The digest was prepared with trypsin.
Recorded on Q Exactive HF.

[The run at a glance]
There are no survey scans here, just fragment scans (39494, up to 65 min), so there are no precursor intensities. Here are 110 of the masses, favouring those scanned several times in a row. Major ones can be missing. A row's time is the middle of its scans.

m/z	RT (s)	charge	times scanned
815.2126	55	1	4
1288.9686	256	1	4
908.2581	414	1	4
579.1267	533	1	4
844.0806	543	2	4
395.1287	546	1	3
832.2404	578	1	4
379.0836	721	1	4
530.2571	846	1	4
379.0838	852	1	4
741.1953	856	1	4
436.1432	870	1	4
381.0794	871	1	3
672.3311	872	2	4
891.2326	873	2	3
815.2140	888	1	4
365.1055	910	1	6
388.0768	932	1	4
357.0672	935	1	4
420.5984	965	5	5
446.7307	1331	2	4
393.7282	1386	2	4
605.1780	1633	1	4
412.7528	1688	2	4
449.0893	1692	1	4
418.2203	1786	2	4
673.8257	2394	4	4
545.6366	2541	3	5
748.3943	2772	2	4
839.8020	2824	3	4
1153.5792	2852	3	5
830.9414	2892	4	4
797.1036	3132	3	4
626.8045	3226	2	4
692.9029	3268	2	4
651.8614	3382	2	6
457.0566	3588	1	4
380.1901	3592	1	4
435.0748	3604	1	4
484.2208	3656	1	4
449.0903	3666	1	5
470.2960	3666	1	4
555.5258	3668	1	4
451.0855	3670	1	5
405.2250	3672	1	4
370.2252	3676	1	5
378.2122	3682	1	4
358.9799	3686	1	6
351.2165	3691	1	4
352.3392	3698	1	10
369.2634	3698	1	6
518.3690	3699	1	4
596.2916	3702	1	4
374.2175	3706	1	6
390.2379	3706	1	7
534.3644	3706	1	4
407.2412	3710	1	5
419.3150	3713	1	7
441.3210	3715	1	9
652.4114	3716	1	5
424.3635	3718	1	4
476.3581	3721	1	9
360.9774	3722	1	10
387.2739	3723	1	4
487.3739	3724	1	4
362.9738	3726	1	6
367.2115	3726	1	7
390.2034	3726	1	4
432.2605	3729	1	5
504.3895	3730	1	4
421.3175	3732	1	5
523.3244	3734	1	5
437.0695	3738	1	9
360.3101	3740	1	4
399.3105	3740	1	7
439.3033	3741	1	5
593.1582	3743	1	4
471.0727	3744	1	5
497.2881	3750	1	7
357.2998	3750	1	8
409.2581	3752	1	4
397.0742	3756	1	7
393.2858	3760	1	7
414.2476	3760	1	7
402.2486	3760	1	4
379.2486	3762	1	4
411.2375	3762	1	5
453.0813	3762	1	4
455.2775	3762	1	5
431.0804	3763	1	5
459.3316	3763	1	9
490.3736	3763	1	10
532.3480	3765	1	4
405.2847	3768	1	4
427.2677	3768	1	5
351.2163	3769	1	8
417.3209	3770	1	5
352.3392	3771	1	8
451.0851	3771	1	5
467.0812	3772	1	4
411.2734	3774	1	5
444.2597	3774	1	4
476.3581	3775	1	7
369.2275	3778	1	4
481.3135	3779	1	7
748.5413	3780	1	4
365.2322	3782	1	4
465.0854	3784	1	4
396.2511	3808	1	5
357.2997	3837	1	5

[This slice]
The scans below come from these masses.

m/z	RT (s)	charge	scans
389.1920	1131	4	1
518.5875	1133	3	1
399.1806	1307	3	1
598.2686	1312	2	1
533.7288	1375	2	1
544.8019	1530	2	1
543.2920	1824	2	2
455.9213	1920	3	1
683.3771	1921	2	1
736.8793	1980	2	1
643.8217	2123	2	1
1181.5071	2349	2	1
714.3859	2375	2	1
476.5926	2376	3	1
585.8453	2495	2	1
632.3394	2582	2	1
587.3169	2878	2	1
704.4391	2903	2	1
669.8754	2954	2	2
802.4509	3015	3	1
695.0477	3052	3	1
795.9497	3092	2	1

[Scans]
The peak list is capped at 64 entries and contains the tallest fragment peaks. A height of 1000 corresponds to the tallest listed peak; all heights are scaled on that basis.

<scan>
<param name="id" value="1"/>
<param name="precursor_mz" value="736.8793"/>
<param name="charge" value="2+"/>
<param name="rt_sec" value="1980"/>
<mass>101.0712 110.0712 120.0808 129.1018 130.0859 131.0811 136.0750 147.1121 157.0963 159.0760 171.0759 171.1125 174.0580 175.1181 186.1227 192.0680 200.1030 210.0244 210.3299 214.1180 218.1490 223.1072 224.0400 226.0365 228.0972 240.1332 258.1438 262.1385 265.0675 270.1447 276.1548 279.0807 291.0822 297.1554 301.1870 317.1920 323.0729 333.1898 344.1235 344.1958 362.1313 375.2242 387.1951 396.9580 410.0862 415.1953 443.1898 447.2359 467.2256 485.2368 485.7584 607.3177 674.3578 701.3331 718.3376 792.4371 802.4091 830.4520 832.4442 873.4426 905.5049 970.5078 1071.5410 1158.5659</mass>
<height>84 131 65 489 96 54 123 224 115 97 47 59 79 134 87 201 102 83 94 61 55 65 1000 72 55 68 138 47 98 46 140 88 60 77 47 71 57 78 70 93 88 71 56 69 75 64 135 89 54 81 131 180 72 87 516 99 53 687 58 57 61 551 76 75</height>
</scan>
Proposed peptides:
1) GVGTSTPAQNLNWK (99%)
Fragment assignments: [(101.0712, "imm. Q"), (129.1018, "a2"), (130.0859, "y1-17"), (147.1121, "y1"), (157.0963, "b2"), (186.1227, "a3"), (214.1180, "b3"), (240.1332, "internal-VGT-18"), (258.1438, "internal-VGT"), (270.1447, "internal-TPA"), (297.1554, "b4-18"), (333.1898, "y2"), (447.2359, "y3"), (485.2368, "b6-18"), (485.7584, "y8^2"), (674.3578, "y5"), (802.4091, "y6"), (873.4426, "y7"), (970.5078, "y8"), (1071.5410, "y9"), (1158.5659, "y10")]

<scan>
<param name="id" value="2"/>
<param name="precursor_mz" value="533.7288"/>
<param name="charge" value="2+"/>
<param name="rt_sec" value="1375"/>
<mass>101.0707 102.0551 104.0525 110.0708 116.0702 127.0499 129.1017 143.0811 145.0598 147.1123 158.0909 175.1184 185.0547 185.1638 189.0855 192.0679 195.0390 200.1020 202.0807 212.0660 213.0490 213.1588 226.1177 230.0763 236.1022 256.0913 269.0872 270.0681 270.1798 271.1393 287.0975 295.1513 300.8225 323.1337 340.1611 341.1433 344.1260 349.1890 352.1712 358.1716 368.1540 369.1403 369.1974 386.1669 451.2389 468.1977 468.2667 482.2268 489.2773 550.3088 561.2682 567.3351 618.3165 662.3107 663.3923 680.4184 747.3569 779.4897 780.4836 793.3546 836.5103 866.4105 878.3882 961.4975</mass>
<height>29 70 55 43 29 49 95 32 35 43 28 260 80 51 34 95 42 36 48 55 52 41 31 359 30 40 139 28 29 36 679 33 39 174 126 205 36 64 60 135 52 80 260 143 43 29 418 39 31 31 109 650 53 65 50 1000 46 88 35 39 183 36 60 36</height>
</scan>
Proposed peptides:
1) GSEMTPDMAK (90%)
Fragment assignments: [(102.0551, "imm. E"), (104.0525, "imm. M"), (127.0499, "b2-18"), (129.1017, "y1-18"), (145.0598, "b2"), (147.1123, "y1"), (256.0913, "b3-18"), (349.1890, "y3"), (561.2682, "y5"), (662.3107, "y6"), (793.3546, "y7")]
Probable second peptide in the scan: DNGVIVVGHR, 2+, precursor 533.29. Ions: y1 175.1184, b2 230.0763, b3 287.0975, y3 369.1974, b4 386.1669, y4 468.2667, y5 567.3351, y6 680.4184, y7 779.4897, y8 836.5103

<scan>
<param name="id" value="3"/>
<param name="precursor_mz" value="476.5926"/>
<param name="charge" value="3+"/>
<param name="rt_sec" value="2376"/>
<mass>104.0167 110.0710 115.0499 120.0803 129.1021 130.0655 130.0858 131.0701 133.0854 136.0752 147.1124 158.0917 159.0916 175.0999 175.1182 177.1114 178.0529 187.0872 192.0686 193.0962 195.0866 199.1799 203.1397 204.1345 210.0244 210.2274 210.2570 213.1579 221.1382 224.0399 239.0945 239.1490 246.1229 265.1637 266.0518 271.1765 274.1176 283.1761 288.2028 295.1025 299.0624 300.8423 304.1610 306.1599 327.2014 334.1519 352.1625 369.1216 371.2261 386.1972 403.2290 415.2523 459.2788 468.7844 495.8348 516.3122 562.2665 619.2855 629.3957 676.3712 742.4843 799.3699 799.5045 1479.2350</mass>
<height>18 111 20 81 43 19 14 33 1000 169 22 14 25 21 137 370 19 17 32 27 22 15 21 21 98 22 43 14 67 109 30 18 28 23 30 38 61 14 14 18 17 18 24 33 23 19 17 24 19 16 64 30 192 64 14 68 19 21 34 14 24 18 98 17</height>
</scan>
Proposed peptides:
1) GGYDVHGLILVER (99%)
Fragment assignments: [(110.0710, "imm. H"), (115.0499, "b2"), (136.0752, "imm. Y"), (158.0917, "y1-17"), (175.1182, "y1"), (304.1610, "y2"), (352.1625, "internal-DVH"), (403.2290, "y3"), (468.7844, "y8^2"), (516.3122, "y4"), (629.3957, "y5"), (742.4843, "y6"), (799.3699, "b8"), (799.5045, "y7")]

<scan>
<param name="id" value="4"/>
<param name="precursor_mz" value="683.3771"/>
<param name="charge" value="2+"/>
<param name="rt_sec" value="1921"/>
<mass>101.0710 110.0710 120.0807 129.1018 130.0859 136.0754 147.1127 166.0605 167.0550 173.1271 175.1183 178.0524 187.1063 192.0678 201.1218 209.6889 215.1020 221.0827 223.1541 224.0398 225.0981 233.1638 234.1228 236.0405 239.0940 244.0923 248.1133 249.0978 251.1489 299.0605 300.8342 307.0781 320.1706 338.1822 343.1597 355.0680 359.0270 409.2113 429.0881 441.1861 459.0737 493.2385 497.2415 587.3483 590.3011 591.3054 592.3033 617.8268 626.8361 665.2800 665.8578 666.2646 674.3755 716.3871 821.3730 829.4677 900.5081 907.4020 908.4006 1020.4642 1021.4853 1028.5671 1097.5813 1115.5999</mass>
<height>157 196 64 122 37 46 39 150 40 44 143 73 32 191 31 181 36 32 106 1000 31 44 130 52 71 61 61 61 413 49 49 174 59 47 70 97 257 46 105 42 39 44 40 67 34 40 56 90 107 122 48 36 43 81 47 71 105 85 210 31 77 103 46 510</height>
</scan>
Proposed peptides:
1) LHSQAIELGLER (99%)
Fragment assignments: [(101.0710, "imm. Q"), (110.0710, "imm. H"), (175.1183, "y1"), (223.1541, "a2"), (251.1489, "b2"), (320.1706, "b3-18"), (338.1822, "b3"), (587.3483, "y5"), (617.8268, "y11-18^2"), (626.8361, "y11^2"), (674.3755, "p-18^2"), (716.3871, "y6"), (829.4677, "y7"), (900.5081, "y8"), (1028.5671, "y9"), (1097.5813, "y10-18"), (1115.5999, "y10")]

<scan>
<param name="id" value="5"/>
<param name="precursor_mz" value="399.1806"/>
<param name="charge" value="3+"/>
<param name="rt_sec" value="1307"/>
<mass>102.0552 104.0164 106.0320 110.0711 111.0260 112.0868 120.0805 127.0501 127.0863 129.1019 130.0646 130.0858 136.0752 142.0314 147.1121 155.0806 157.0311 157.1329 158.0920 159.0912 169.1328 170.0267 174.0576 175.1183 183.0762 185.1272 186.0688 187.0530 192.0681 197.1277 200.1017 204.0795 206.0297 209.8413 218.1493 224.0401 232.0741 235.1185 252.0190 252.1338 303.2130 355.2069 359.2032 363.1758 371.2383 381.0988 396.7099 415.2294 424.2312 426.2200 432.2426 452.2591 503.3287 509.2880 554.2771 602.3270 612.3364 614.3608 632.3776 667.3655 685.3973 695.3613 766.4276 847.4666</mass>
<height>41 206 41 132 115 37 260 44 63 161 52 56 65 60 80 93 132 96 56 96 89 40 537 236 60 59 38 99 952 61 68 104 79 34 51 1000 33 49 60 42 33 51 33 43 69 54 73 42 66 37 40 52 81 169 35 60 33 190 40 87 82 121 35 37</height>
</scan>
Proposed peptides:
1) GC[+71.0371]DGPWGPHAK (90%)
Fragment assignments: [(110.0711, "imm. H"), (129.1019, "y1-18"), (130.0858, "y1-17"), (147.1121, "y1"), (159.0912, "imm. W"), (204.0795, "a2"), (218.1493, "y2"), (232.0741, "b2"), (355.2069, "y3"), (396.7099, "y7^2"), (452.2591, "y4"), (695.3613, "y6")]

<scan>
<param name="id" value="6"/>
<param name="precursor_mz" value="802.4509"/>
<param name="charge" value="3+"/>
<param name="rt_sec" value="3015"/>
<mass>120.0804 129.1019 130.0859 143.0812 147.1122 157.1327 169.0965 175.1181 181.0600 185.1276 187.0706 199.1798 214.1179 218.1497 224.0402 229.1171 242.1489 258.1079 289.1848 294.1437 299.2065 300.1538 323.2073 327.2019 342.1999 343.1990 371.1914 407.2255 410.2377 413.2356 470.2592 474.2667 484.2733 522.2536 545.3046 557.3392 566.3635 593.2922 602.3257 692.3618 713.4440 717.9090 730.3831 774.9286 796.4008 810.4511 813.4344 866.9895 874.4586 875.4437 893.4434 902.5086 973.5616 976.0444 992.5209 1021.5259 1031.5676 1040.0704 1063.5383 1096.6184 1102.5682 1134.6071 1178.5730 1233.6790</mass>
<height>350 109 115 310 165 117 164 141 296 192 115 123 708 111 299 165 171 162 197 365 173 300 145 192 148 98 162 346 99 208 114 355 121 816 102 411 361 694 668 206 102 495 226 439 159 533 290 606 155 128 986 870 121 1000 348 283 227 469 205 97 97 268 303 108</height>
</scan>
Proposed peptides:
1) AAALQFALANPAVAAVIPGSSRPGR (99%)
Fragment assignments: [(120.0804, "imm. F"), (143.0812, "b2"), (157.1327, "internal-AL-28"), (169.0965, "internal-PA"), (175.1181, "y1"), (185.1276, "internal-AL"), (214.1179, "b3"), (242.1489, "internal-LQ"), (299.2065, "a4"), (327.2019, "b4"), (410.2377, "internal-PAVAA"), (602.3257, "b6"), (717.9090, "y15^2"), (774.9286, "y16^2"), (796.4008, "y8-17"), (810.4511, "y17^2"), (813.4344, "y8"), (866.9895, "y18^2"), (902.5086, "y19^2"), (976.0444, "y20^2"), (1031.5676, "y21-17^2"), (1040.0704, "y21^2"), (1096.6184, "y11")]

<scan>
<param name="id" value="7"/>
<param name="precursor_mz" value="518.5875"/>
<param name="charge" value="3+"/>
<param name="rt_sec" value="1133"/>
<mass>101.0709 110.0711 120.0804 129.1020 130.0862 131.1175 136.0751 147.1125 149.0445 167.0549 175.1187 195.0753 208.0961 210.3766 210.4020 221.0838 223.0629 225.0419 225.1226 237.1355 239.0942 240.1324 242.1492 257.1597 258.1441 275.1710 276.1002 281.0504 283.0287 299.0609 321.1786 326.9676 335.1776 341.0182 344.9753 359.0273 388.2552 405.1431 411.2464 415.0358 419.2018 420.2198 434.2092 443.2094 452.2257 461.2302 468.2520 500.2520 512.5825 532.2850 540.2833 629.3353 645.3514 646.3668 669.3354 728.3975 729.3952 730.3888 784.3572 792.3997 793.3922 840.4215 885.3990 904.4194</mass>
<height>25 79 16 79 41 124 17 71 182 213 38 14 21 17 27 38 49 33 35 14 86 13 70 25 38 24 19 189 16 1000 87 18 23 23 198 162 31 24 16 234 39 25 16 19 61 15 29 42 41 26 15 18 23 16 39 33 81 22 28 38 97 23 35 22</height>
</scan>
Proposed peptides:
1) FRDLHTDEEHVR (90%)
Fragment assignments: [(110.0711, "imm. H"), (120.0804, "imm. F"), (175.1187, "y1"), (257.1597, "y2-17"), (335.1776, "b5^2"), (411.2464, "y3"), (419.2018, "b3"), (434.2092, "b7-18^2"), (443.2094, "b7^2"), (512.5825, "p-18^3"), (532.2850, "b4"), (540.2833, "y4"), (669.3354, "b5"), (784.3572, "y6"), (885.3990, "y7")]

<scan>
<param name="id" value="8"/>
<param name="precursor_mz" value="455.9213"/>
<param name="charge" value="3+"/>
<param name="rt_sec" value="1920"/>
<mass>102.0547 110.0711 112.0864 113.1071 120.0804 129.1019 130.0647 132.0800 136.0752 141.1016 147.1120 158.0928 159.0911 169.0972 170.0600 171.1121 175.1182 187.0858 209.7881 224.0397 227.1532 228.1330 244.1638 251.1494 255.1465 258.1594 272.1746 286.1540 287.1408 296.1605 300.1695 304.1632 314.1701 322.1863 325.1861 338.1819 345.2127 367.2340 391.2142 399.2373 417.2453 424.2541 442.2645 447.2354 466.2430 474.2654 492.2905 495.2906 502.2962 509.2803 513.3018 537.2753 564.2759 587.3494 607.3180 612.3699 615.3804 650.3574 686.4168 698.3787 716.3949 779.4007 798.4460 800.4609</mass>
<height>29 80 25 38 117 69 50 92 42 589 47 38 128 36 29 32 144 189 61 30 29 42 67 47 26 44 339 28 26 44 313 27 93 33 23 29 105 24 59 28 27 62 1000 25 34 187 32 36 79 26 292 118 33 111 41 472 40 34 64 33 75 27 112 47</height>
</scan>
The same neutral mass as scan 4, at another charge and at about the same time. The peaks in common include that scan's b2, b3, y1, y5 and y6.
Proposed peptides:
1) LHSQAIELGLER (99%)
Fragment assignments: [(102.0547, "imm. E"), (110.0711, "imm. H"), (112.0864, "imm. R-17"), (158.0928, "y1-17"), (175.1182, "y1"), (251.1494, "b2"), (286.1540, "y2-18"), (304.1632, "y2"), (338.1819, "b3"), (399.2373, "y3-18"), (417.2453, "y3"), (466.2430, "b4"), (474.2654, "y4"), (509.2803, "a5"), (537.2753, "b5"), (587.3494, "y5"), (650.3574, "b6"), (698.3787, "y6-18"), (716.3949, "y6"), (779.4007, "b7")]
Probable second peptide in the scan: LWVAPPTK, 2+, precursor 456.27. Ions: y1 147.1120, b2 300.1695, y3 345.2127, y4 442.2645, y5 513.3018, y6 612.3699, y7 798.4460

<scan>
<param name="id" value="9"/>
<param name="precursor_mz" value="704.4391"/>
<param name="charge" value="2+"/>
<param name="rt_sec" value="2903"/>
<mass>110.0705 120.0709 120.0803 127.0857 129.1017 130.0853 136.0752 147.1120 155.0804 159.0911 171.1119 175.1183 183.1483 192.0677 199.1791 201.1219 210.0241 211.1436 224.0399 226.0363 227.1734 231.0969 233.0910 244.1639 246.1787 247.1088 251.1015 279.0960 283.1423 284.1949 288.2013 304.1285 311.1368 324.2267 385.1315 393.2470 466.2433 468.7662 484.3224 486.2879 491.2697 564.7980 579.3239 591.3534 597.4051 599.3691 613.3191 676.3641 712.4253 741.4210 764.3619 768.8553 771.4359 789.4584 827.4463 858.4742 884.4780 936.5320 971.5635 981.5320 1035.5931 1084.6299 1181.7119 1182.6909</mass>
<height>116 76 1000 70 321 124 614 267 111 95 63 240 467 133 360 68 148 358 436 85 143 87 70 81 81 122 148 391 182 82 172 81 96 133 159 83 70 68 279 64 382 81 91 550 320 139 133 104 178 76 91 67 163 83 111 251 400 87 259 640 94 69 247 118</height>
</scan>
Proposed peptides:
1) LLPLLSHQLFVK (99%)
Fragment assignments: [(110.0705, "imm. H"), (120.0803, "imm. F"), (129.1017, "y1-18"), (130.0853, "y1-17"), (147.1120, "y1"), (199.1791, "a2"), (227.1734, "b2"), (246.1787, "y2"), (324.2267, "b3"), (393.2470, "y3"), (486.2879, "y8^2"), (591.3534, "y10^2"), (771.4359, "y6"), (858.4742, "y7"), (971.5635, "y8"), (1084.6299, "y9"), (1181.7119, "y10")]

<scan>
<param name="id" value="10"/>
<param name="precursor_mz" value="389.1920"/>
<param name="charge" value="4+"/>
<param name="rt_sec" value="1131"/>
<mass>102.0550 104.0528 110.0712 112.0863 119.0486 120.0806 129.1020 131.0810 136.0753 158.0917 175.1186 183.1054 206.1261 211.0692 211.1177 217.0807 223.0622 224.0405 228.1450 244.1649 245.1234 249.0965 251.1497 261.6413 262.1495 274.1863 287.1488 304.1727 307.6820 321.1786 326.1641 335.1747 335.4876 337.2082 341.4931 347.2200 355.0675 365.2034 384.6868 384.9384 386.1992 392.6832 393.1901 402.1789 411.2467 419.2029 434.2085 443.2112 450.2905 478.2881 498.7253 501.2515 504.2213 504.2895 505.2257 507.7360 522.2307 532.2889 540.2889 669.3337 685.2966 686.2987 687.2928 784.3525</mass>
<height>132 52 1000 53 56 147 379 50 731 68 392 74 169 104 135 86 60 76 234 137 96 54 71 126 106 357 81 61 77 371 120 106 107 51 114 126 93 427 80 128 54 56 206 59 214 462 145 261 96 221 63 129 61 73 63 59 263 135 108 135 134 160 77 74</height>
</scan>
The same neutral mass as scan 7, at another charge and at about the same time. Shared peaks include that scan's b4, b5, b5^2, b7^2, y1, y3, y4 and y6.
Proposed peptides:
1) FRDLHTDEEHVR (99%)
Fragment assignments: [(102.0550, "imm. E"), (110.0712, "imm. H"), (112.0863, "imm. R-17"), (120.0806, "imm. F"), (158.0917, "y1-17"), (175.1186, "y1"), (206.1261, "y3^2"), (217.0807, "internal-TD"), (251.1497, "internal-LH"), (261.6413, "y4-18^2"), (274.1863, "y2"), (287.1488, "b2-17"), (304.1727, "b2"), (326.1641, "y5-18^2"), (335.1747, "b5^2"), (341.4931, "y8^3"), (384.6868, "p-18^4"), (384.9384, "p-17^4"), (392.6832, "y6^2"), (402.1789, "b3-17"), (411.2467, "y3"), (419.2029, "b3"), (434.2085, "b7-18^2"), (443.2112, "b7^2"), (498.7253, "b8-18^2"), (504.2895, "a4"), (507.7360, "b8^2"), (532.2889, "b4"), (540.2889, "y4"), (669.3337, "b5"), (784.3525, "y6")]
Probable second peptide in the scan: ARHLYEMSR, 3+, precursor 388.20. Ions: b2 228.1450, y2 262.1495, b3 365.2034, y3 393.1901, b4 478.2881, y4 522.2307, y5 685.2966

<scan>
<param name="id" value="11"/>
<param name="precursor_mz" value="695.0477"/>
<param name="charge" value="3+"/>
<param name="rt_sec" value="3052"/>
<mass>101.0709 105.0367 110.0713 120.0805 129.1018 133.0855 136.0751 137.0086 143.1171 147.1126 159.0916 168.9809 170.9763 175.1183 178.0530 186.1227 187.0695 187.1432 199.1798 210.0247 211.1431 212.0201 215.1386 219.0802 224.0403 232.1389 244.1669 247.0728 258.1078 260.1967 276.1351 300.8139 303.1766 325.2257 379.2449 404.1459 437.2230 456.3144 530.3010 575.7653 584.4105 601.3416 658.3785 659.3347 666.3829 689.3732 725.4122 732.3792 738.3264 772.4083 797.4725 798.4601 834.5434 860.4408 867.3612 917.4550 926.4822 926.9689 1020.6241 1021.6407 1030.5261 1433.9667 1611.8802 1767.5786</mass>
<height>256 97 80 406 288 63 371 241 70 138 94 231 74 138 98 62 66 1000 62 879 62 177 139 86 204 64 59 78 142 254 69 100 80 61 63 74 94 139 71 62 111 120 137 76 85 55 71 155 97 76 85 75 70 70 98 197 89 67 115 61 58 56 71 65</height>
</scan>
Proposed peptides:
1) EKLEALLPASLGQMAQVAGR picked at isotope +1 (90%)
Fragment assignments: [(101.0709, "imm. Q"), (175.1183, "y1"), (232.1389, "y2"), (303.1766, "y3"), (530.3010, "y5"), (601.3416, "y6"), (666.3829, "b6-18"), (732.3792, "y7"), (797.4725, "b7"), (860.4408, "y8"), (917.4550, "y9")]

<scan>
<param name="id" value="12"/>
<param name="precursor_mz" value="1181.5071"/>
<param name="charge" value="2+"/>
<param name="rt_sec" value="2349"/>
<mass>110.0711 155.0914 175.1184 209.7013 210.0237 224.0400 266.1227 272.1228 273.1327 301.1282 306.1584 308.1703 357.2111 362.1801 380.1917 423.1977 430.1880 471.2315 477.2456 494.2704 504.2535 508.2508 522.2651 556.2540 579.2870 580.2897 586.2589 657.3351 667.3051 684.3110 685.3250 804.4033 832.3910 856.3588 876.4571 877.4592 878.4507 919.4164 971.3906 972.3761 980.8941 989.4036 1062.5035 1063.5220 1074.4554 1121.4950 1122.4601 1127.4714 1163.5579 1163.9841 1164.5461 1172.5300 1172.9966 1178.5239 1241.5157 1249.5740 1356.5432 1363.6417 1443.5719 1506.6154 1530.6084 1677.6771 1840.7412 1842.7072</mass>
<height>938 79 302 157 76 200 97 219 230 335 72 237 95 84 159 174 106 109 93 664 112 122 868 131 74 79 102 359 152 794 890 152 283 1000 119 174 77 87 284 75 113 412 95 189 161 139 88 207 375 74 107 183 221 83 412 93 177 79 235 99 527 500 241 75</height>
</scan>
Proposed peptides:
1) VDGLHYFSSDNGVDGDQSYMR (99%)
Fragment assignments: [(110.0711, "imm. H"), (175.1184, "y1"), (272.1228, "b3"), (273.1327, "internal-HY-28"), (301.1282, "internal-HY"), (306.1584, "y2"), (308.1703, "internal-GLH"), (423.1977, "internal-DGLH"), (471.2315, "internal-GLHY"), (494.2704, "a5"), (504.2535, "b5-18"), (522.2651, "b5"), (556.2540, "y4"), (657.3351, "a6"), (684.3110, "y5"), (685.3250, "b6"), (804.4033, "a7"), (832.3910, "b7"), (856.3588, "y7"), (971.3906, "y8"), (980.8941, "y17-17^2"), (989.4036, "y17^2"), (1074.4554, "y19^2"), (1121.4950, "b10"), (1127.4714, "y10"), (1172.9966, "p-17^2"), (1241.5157, "y11"), (1356.5432, "y12"), (1443.5719, "y13"), (1530.6084, "y14"), (1677.6771, "y15"), (1840.7412, "y16")]
Probable second peptide in the scan: EIHQAYQQLADGEPEASFAVR, 2+, precursor 1180.07. Ions: b3 380.1917, b4 508.2508, b5 579.2870, y8 876.4571

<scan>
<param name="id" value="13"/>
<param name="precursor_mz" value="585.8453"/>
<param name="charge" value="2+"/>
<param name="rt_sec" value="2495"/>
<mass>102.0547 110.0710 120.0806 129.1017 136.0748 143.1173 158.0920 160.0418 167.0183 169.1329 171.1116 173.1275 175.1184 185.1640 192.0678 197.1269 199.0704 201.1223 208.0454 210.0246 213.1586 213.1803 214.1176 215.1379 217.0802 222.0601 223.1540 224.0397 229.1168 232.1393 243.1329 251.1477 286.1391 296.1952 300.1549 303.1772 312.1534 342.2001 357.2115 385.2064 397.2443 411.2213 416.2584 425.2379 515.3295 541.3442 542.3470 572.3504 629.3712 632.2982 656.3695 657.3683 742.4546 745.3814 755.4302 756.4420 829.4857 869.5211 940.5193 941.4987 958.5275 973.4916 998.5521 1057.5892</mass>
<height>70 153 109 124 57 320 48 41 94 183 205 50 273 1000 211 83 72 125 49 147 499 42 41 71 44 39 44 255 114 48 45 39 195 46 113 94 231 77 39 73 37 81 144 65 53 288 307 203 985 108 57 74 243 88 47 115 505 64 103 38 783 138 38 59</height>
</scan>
Proposed peptides:
1) LVESLGGVLAGR (99%)
Fragment assignments: [(102.0547, "imm. E"), (143.1173, "internal-LG-28"), (158.0920, "y1-17"), (171.1116, "internal-LG"), (173.1275, "internal-SL-28"), (175.1184, "y1"), (185.1640, "a2"), (199.0704, "internal-ES-18"), (201.1223, "internal-SL"), (213.1586, "b2"), (214.1176, "internal-GGV"), (217.0802, "internal-ES"), (229.1168, "internal-VE"), (232.1393, "y2"), (303.1772, "y3"), (342.2001, "b3"), (411.2213, "b4-18"), (416.2584, "y4"), (515.3295, "y5"), (572.3504, "y6"), (629.3712, "y7"), (742.4546, "y8"), (755.4302, "b8"), (829.4857, "y9"), (940.5193, "y10-18"), (941.4987, "y10-17"), (958.5275, "y10"), (1057.5892, "y11")]

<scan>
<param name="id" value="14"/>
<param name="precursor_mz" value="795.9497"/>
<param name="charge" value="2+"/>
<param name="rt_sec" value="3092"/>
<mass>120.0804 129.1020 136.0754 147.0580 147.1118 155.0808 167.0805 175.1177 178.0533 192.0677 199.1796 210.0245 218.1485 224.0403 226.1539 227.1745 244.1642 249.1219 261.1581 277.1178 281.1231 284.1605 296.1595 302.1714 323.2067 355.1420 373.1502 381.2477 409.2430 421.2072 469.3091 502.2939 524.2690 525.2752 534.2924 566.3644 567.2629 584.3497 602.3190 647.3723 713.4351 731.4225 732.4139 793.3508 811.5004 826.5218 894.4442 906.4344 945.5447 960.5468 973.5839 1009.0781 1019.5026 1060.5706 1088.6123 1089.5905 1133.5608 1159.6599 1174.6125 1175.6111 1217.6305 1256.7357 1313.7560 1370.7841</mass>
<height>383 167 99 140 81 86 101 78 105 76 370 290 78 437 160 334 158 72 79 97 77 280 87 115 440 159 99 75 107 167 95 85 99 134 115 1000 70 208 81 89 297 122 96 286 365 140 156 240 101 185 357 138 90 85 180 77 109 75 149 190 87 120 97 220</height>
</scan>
Proposed peptides:
1) LLFEGGYPVLANVAK (99%)
Fragment assignments: [(120.0804, "imm. F"), (129.1020, "y1-18"), (136.0754, "imm. Y"), (147.1118, "y1"), (199.1796, "a2"), (218.1485, "y2"), (227.1745, "b2"), (502.2939, "y5"), (811.5004, "y8"), (1088.6123, "y11"), (1089.5905, "b10"), (1217.6305, "y12")]

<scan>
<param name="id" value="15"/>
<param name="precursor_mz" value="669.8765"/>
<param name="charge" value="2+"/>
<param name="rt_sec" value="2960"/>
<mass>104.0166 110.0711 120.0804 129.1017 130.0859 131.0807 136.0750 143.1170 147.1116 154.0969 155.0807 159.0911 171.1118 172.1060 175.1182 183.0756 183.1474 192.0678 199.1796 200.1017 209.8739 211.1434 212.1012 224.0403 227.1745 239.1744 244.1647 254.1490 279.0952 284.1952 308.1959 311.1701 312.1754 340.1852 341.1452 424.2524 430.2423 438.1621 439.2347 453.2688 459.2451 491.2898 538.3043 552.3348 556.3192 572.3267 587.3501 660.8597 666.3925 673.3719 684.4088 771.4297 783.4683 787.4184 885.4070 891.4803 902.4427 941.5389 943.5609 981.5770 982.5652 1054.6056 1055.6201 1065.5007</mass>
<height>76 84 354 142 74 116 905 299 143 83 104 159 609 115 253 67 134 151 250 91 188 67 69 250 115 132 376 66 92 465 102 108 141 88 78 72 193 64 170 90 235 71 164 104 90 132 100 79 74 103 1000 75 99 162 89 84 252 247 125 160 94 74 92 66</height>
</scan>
Proposed peptides:
1) QAGTPLEIVWPK (99%)
Fragment assignments: [(129.1017, "y1-18"), (130.0859, "y1-17"), (147.1116, "y1"), (159.0911, "imm. W"), (172.1060, "a2"), (183.0756, "b2-17"), (200.1017, "b2"), (244.1647, "y2"), (341.1452, "b4-17"), (430.2423, "y3"), (491.2898, "y8^2"), (660.8597, "p-18^2"), (771.4297, "y6"), (891.4803, "b9-18"), (981.5770, "y8")]

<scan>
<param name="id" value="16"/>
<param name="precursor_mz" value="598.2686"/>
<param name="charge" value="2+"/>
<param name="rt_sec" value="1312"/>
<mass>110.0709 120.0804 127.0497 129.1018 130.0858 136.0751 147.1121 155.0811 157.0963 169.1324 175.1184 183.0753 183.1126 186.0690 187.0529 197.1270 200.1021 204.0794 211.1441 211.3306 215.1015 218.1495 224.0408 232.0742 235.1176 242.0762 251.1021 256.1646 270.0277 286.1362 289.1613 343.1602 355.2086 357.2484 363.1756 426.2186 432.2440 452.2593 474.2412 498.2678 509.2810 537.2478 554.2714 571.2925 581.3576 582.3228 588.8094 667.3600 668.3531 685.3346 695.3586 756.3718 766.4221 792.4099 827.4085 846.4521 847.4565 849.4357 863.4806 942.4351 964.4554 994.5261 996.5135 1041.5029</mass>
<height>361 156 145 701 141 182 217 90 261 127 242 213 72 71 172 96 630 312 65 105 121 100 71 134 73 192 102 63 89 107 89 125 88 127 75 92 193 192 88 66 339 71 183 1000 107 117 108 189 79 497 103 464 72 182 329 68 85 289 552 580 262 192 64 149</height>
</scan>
Same neutral mass as scan 5, in a different charge state and at about the same time. The peaks in common include that scan's b2, y1, y2, y3, y4 and y6.
Proposed peptides:
1) GC[+71.0371]DGPWGPHAK (90%)
Fragment assignments: [(110.0709, "imm. H"), (129.1018, "y1-18"), (130.0858, "y1-17"), (147.1121, "y1"), (204.0794, "a2"), (218.1495, "y2"), (232.0742, "b2"), (355.2086, "y3"), (363.1756, "internal-GPHA"), (452.2593, "y4"), (509.2810, "y5"), (695.3586, "y6"), (792.4099, "y7"), (849.4357, "y8"), (964.4554, "y9")]

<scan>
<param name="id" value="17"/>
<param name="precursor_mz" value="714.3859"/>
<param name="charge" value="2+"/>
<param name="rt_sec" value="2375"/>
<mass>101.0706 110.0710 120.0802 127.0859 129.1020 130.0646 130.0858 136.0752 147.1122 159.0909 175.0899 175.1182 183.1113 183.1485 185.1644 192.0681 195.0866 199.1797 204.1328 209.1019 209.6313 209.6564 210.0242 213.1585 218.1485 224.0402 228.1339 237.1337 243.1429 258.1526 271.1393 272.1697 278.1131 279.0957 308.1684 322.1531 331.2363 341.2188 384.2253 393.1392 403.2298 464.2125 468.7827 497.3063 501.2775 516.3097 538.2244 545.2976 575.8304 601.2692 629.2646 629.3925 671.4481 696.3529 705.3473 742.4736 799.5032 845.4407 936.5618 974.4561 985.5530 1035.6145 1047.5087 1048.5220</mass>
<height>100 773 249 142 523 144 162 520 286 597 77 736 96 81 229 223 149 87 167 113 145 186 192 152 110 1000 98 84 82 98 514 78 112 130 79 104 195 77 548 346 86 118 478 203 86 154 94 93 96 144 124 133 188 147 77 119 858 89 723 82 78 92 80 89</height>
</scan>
Same neutral mass as scan 3, in a different charge state and at about the same time. Shared peaks include scan 3's y1, y3, y4, y5, y6, y7 and y8^2.
Proposed peptides:
1) GGYDVHGLILVER (99%)
Fragment assignments: [(110.0710, "imm. H"), (136.0752, "imm. Y"), (175.1182, "y1"), (278.1131, "b3"), (308.1684, "internal-HGL"), (393.1392, "b4"), (403.2298, "y3"), (468.7827, "y8^2"), (516.3097, "y4"), (575.8304, "y10^2"), (601.2692, "a6"), (629.2646, "b6"), (629.3925, "y5"), (742.4736, "y6"), (799.5032, "y7"), (936.5618, "y8"), (1035.6145, "y9")]

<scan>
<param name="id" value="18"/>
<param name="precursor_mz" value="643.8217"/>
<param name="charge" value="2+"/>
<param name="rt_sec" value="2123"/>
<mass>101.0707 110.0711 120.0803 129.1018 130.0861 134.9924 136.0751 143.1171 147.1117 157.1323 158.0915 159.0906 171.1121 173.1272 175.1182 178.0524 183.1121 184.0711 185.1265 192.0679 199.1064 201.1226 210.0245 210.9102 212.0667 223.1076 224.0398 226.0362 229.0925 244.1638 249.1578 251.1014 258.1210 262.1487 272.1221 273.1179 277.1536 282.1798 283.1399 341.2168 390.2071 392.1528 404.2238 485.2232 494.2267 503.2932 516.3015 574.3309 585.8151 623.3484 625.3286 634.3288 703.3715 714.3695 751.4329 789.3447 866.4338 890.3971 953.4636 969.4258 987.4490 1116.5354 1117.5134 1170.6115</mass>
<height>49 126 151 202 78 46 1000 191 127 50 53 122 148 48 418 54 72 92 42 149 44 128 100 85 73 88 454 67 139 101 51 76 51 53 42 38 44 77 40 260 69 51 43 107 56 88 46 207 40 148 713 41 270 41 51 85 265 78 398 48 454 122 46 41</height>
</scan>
Proposed peptides:
1) GLYSYEALQSR (99%)
Fragment assignments: [(101.0707, "imm. Q"), (136.0751, "imm. Y"), (143.1171, "a2"), (158.0915, "y1-17"), (171.1121, "b2"), (175.1182, "y1"), (262.1487, "y2"), (390.2071, "y3"), (503.2932, "y4"), (574.3309, "y5"), (703.3715, "y6"), (866.4338, "y7"), (953.4636, "y8"), (1116.5354, "y9")]

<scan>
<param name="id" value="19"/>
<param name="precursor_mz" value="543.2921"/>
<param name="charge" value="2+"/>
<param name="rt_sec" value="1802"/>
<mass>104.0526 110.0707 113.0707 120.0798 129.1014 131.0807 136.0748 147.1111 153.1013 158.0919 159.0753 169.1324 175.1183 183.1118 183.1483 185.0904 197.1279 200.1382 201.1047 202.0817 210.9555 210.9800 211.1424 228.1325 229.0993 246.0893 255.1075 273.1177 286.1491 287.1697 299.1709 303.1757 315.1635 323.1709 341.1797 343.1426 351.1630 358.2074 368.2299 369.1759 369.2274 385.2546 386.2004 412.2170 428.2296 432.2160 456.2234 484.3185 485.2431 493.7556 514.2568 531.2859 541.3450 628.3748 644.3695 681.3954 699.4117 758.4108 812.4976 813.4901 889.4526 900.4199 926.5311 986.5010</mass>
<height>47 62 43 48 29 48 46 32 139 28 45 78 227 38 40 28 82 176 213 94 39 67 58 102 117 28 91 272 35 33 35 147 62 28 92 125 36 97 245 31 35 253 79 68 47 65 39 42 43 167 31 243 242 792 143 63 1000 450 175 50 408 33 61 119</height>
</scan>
Proposed peptides:
1) VPMNIVEQR (99%)
Fragment assignments: [(104.0526, "imm. M"), (158.0919, "y1-17"), (169.1324, "a2"), (175.1183, "y1"), (197.1279, "b2"), (286.1491, "y2-17"), (303.1757, "y2"), (343.1426, "internal-PMN"), (432.2160, "y3"), (456.2234, "internal-PMNI"), (485.2431, "y8-17^2"), (493.7556, "y8^2"), (514.2568, "y4-17"), (531.2859, "y4"), (644.3695, "y5"), (758.4108, "y6"), (889.4526, "y7"), (986.5010, "y8")]

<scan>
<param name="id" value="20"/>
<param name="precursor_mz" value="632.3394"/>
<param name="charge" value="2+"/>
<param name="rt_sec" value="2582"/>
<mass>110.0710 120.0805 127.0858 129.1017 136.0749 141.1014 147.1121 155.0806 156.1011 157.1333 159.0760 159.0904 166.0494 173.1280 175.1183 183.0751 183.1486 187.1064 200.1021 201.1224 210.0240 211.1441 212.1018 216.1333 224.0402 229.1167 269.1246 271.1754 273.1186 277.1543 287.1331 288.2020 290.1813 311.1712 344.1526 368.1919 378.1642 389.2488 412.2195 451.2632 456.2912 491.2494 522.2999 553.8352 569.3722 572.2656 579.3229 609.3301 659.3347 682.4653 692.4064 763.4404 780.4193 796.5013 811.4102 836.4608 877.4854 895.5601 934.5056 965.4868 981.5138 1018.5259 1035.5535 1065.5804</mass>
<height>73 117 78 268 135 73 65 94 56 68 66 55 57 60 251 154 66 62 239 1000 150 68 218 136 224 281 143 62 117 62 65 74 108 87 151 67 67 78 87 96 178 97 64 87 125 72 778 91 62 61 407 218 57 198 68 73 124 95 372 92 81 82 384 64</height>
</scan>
Proposed peptides:
1) DITGNAIGAYIR (99%)
Fragment assignments: [(136.0749, "imm. Y"), (159.0760, "internal-TG"), (175.1183, "y1"), (201.1224, "a2"), (229.1167, "b2"), (271.1754, "y2-17"), (273.1186, "internal-TGN"), (277.1543, "internal-YI"), (288.2020, "y2"), (344.1526, "internal-TGNA"), (451.2632, "y3"), (522.2999, "y4"), (572.2656, "b6"), (579.3229, "y5"), (692.4064, "y6"), (763.4404, "y7"), (877.4854, "y8"), (934.5056, "y9"), (1018.5259, "y10-17"), (1035.5535, "y10")]

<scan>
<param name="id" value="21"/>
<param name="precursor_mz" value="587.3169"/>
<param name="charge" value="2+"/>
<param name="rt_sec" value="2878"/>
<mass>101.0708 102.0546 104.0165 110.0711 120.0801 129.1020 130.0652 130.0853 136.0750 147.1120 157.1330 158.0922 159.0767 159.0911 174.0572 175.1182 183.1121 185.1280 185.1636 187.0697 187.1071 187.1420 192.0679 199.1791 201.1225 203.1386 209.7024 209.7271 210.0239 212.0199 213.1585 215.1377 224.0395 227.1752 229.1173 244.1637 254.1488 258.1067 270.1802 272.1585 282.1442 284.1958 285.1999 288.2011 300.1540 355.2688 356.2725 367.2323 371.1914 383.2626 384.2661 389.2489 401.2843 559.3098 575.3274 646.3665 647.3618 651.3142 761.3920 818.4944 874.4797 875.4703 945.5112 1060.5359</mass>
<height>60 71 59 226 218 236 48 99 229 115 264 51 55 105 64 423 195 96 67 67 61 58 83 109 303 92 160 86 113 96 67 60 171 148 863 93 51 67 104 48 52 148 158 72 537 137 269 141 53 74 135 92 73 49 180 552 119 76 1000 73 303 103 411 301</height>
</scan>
Proposed peptides:
1) LDALDAWTIR (50%)
2) LDAIDAWTIR (50%)
Fragment assignments (first sequence): [(157.1330, "internal-AL-28"), (158.0922, "y1-17"), (159.0767, "internal-DA-28"), (159.0911, "imm. W"), (175.1182, "y1"), (185.1280, "internal-AL"), (187.0697, "internal-DA"), (187.1420, "internal-TI-28"), (201.1225, "a2"), (215.1377, "internal-TI"), (229.1173, "b2"), (272.1585, "a3"), (282.1442, "b3-18"), (288.2011, "y2"), (300.1540, "b3"), (371.1914, "internal-ALDA"), (389.2489, "y3"), (575.3274, "y4"), (646.3665, "y5"), (761.3920, "y6"), (874.4797, "y7"), (945.5112, "y8"), (1060.5359, "y9")]

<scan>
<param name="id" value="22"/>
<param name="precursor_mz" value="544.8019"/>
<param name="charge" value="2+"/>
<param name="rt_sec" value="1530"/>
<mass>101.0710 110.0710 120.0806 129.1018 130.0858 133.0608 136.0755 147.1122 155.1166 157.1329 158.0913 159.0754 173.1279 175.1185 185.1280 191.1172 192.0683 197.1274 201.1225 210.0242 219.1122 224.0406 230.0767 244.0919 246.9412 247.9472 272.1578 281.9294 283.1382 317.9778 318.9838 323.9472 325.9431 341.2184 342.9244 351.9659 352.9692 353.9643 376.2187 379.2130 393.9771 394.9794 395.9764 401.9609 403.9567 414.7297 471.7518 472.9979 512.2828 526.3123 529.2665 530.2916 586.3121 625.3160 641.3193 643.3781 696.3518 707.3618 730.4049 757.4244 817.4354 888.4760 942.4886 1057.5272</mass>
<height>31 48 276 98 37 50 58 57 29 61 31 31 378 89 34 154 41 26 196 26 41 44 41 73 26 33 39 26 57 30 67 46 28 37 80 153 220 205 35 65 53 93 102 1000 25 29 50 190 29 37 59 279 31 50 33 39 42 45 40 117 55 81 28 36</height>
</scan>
Proposed peptides:
1) SIGTGGIQDLK (35%)
Fragment assignments: [(101.0710, "imm. Q"), (129.1018, "y1-18"), (130.0858, "y1-17"), (147.1122, "y1"), (173.1279, "a2"), (201.1225, "b2"), (586.3121, "b7"), (730.4049, "y7"), (888.4760, "y9"), (942.4886, "b10")]

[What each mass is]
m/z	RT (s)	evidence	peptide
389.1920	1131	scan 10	FRDLHTDEEHVR
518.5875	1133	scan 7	FRDLHTDEEHVR
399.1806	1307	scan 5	GC[+71.0371]DGPWGPHAK
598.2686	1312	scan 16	GC[+71.0371]DGPWGPHAK
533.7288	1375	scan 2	GSEMTPDMAK
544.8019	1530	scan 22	SIGTGGIQDLK (only a guess)
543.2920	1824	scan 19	VPMNIVEQR
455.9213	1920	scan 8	LHSQAIELGLER
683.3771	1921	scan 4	LHSQAIELGLER
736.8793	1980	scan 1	GVGTSTPAQNLNWK
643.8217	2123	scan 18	GLYSYEALQSR
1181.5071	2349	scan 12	VDGLHYFSSDNGVDGDQSYMR
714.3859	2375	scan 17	GGYDVHGLILVER
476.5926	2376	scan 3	GGYDVHGLILVER
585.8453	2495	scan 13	LVESLGGVLAGR
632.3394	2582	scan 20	DITGNAIGAYIR
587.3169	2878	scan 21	LDALDAWTIR (I or L uncertain)
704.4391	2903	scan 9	LLPLLSHQLFVK
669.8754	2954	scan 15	QAGTPLEIVWPK
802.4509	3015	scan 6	AAALQFALANPAVAAVIPGSSRPGR
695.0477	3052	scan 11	EKLEALLPASLGQMAQVAGR picked at isotope +1
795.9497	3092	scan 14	LLFEGGYPVLANVAK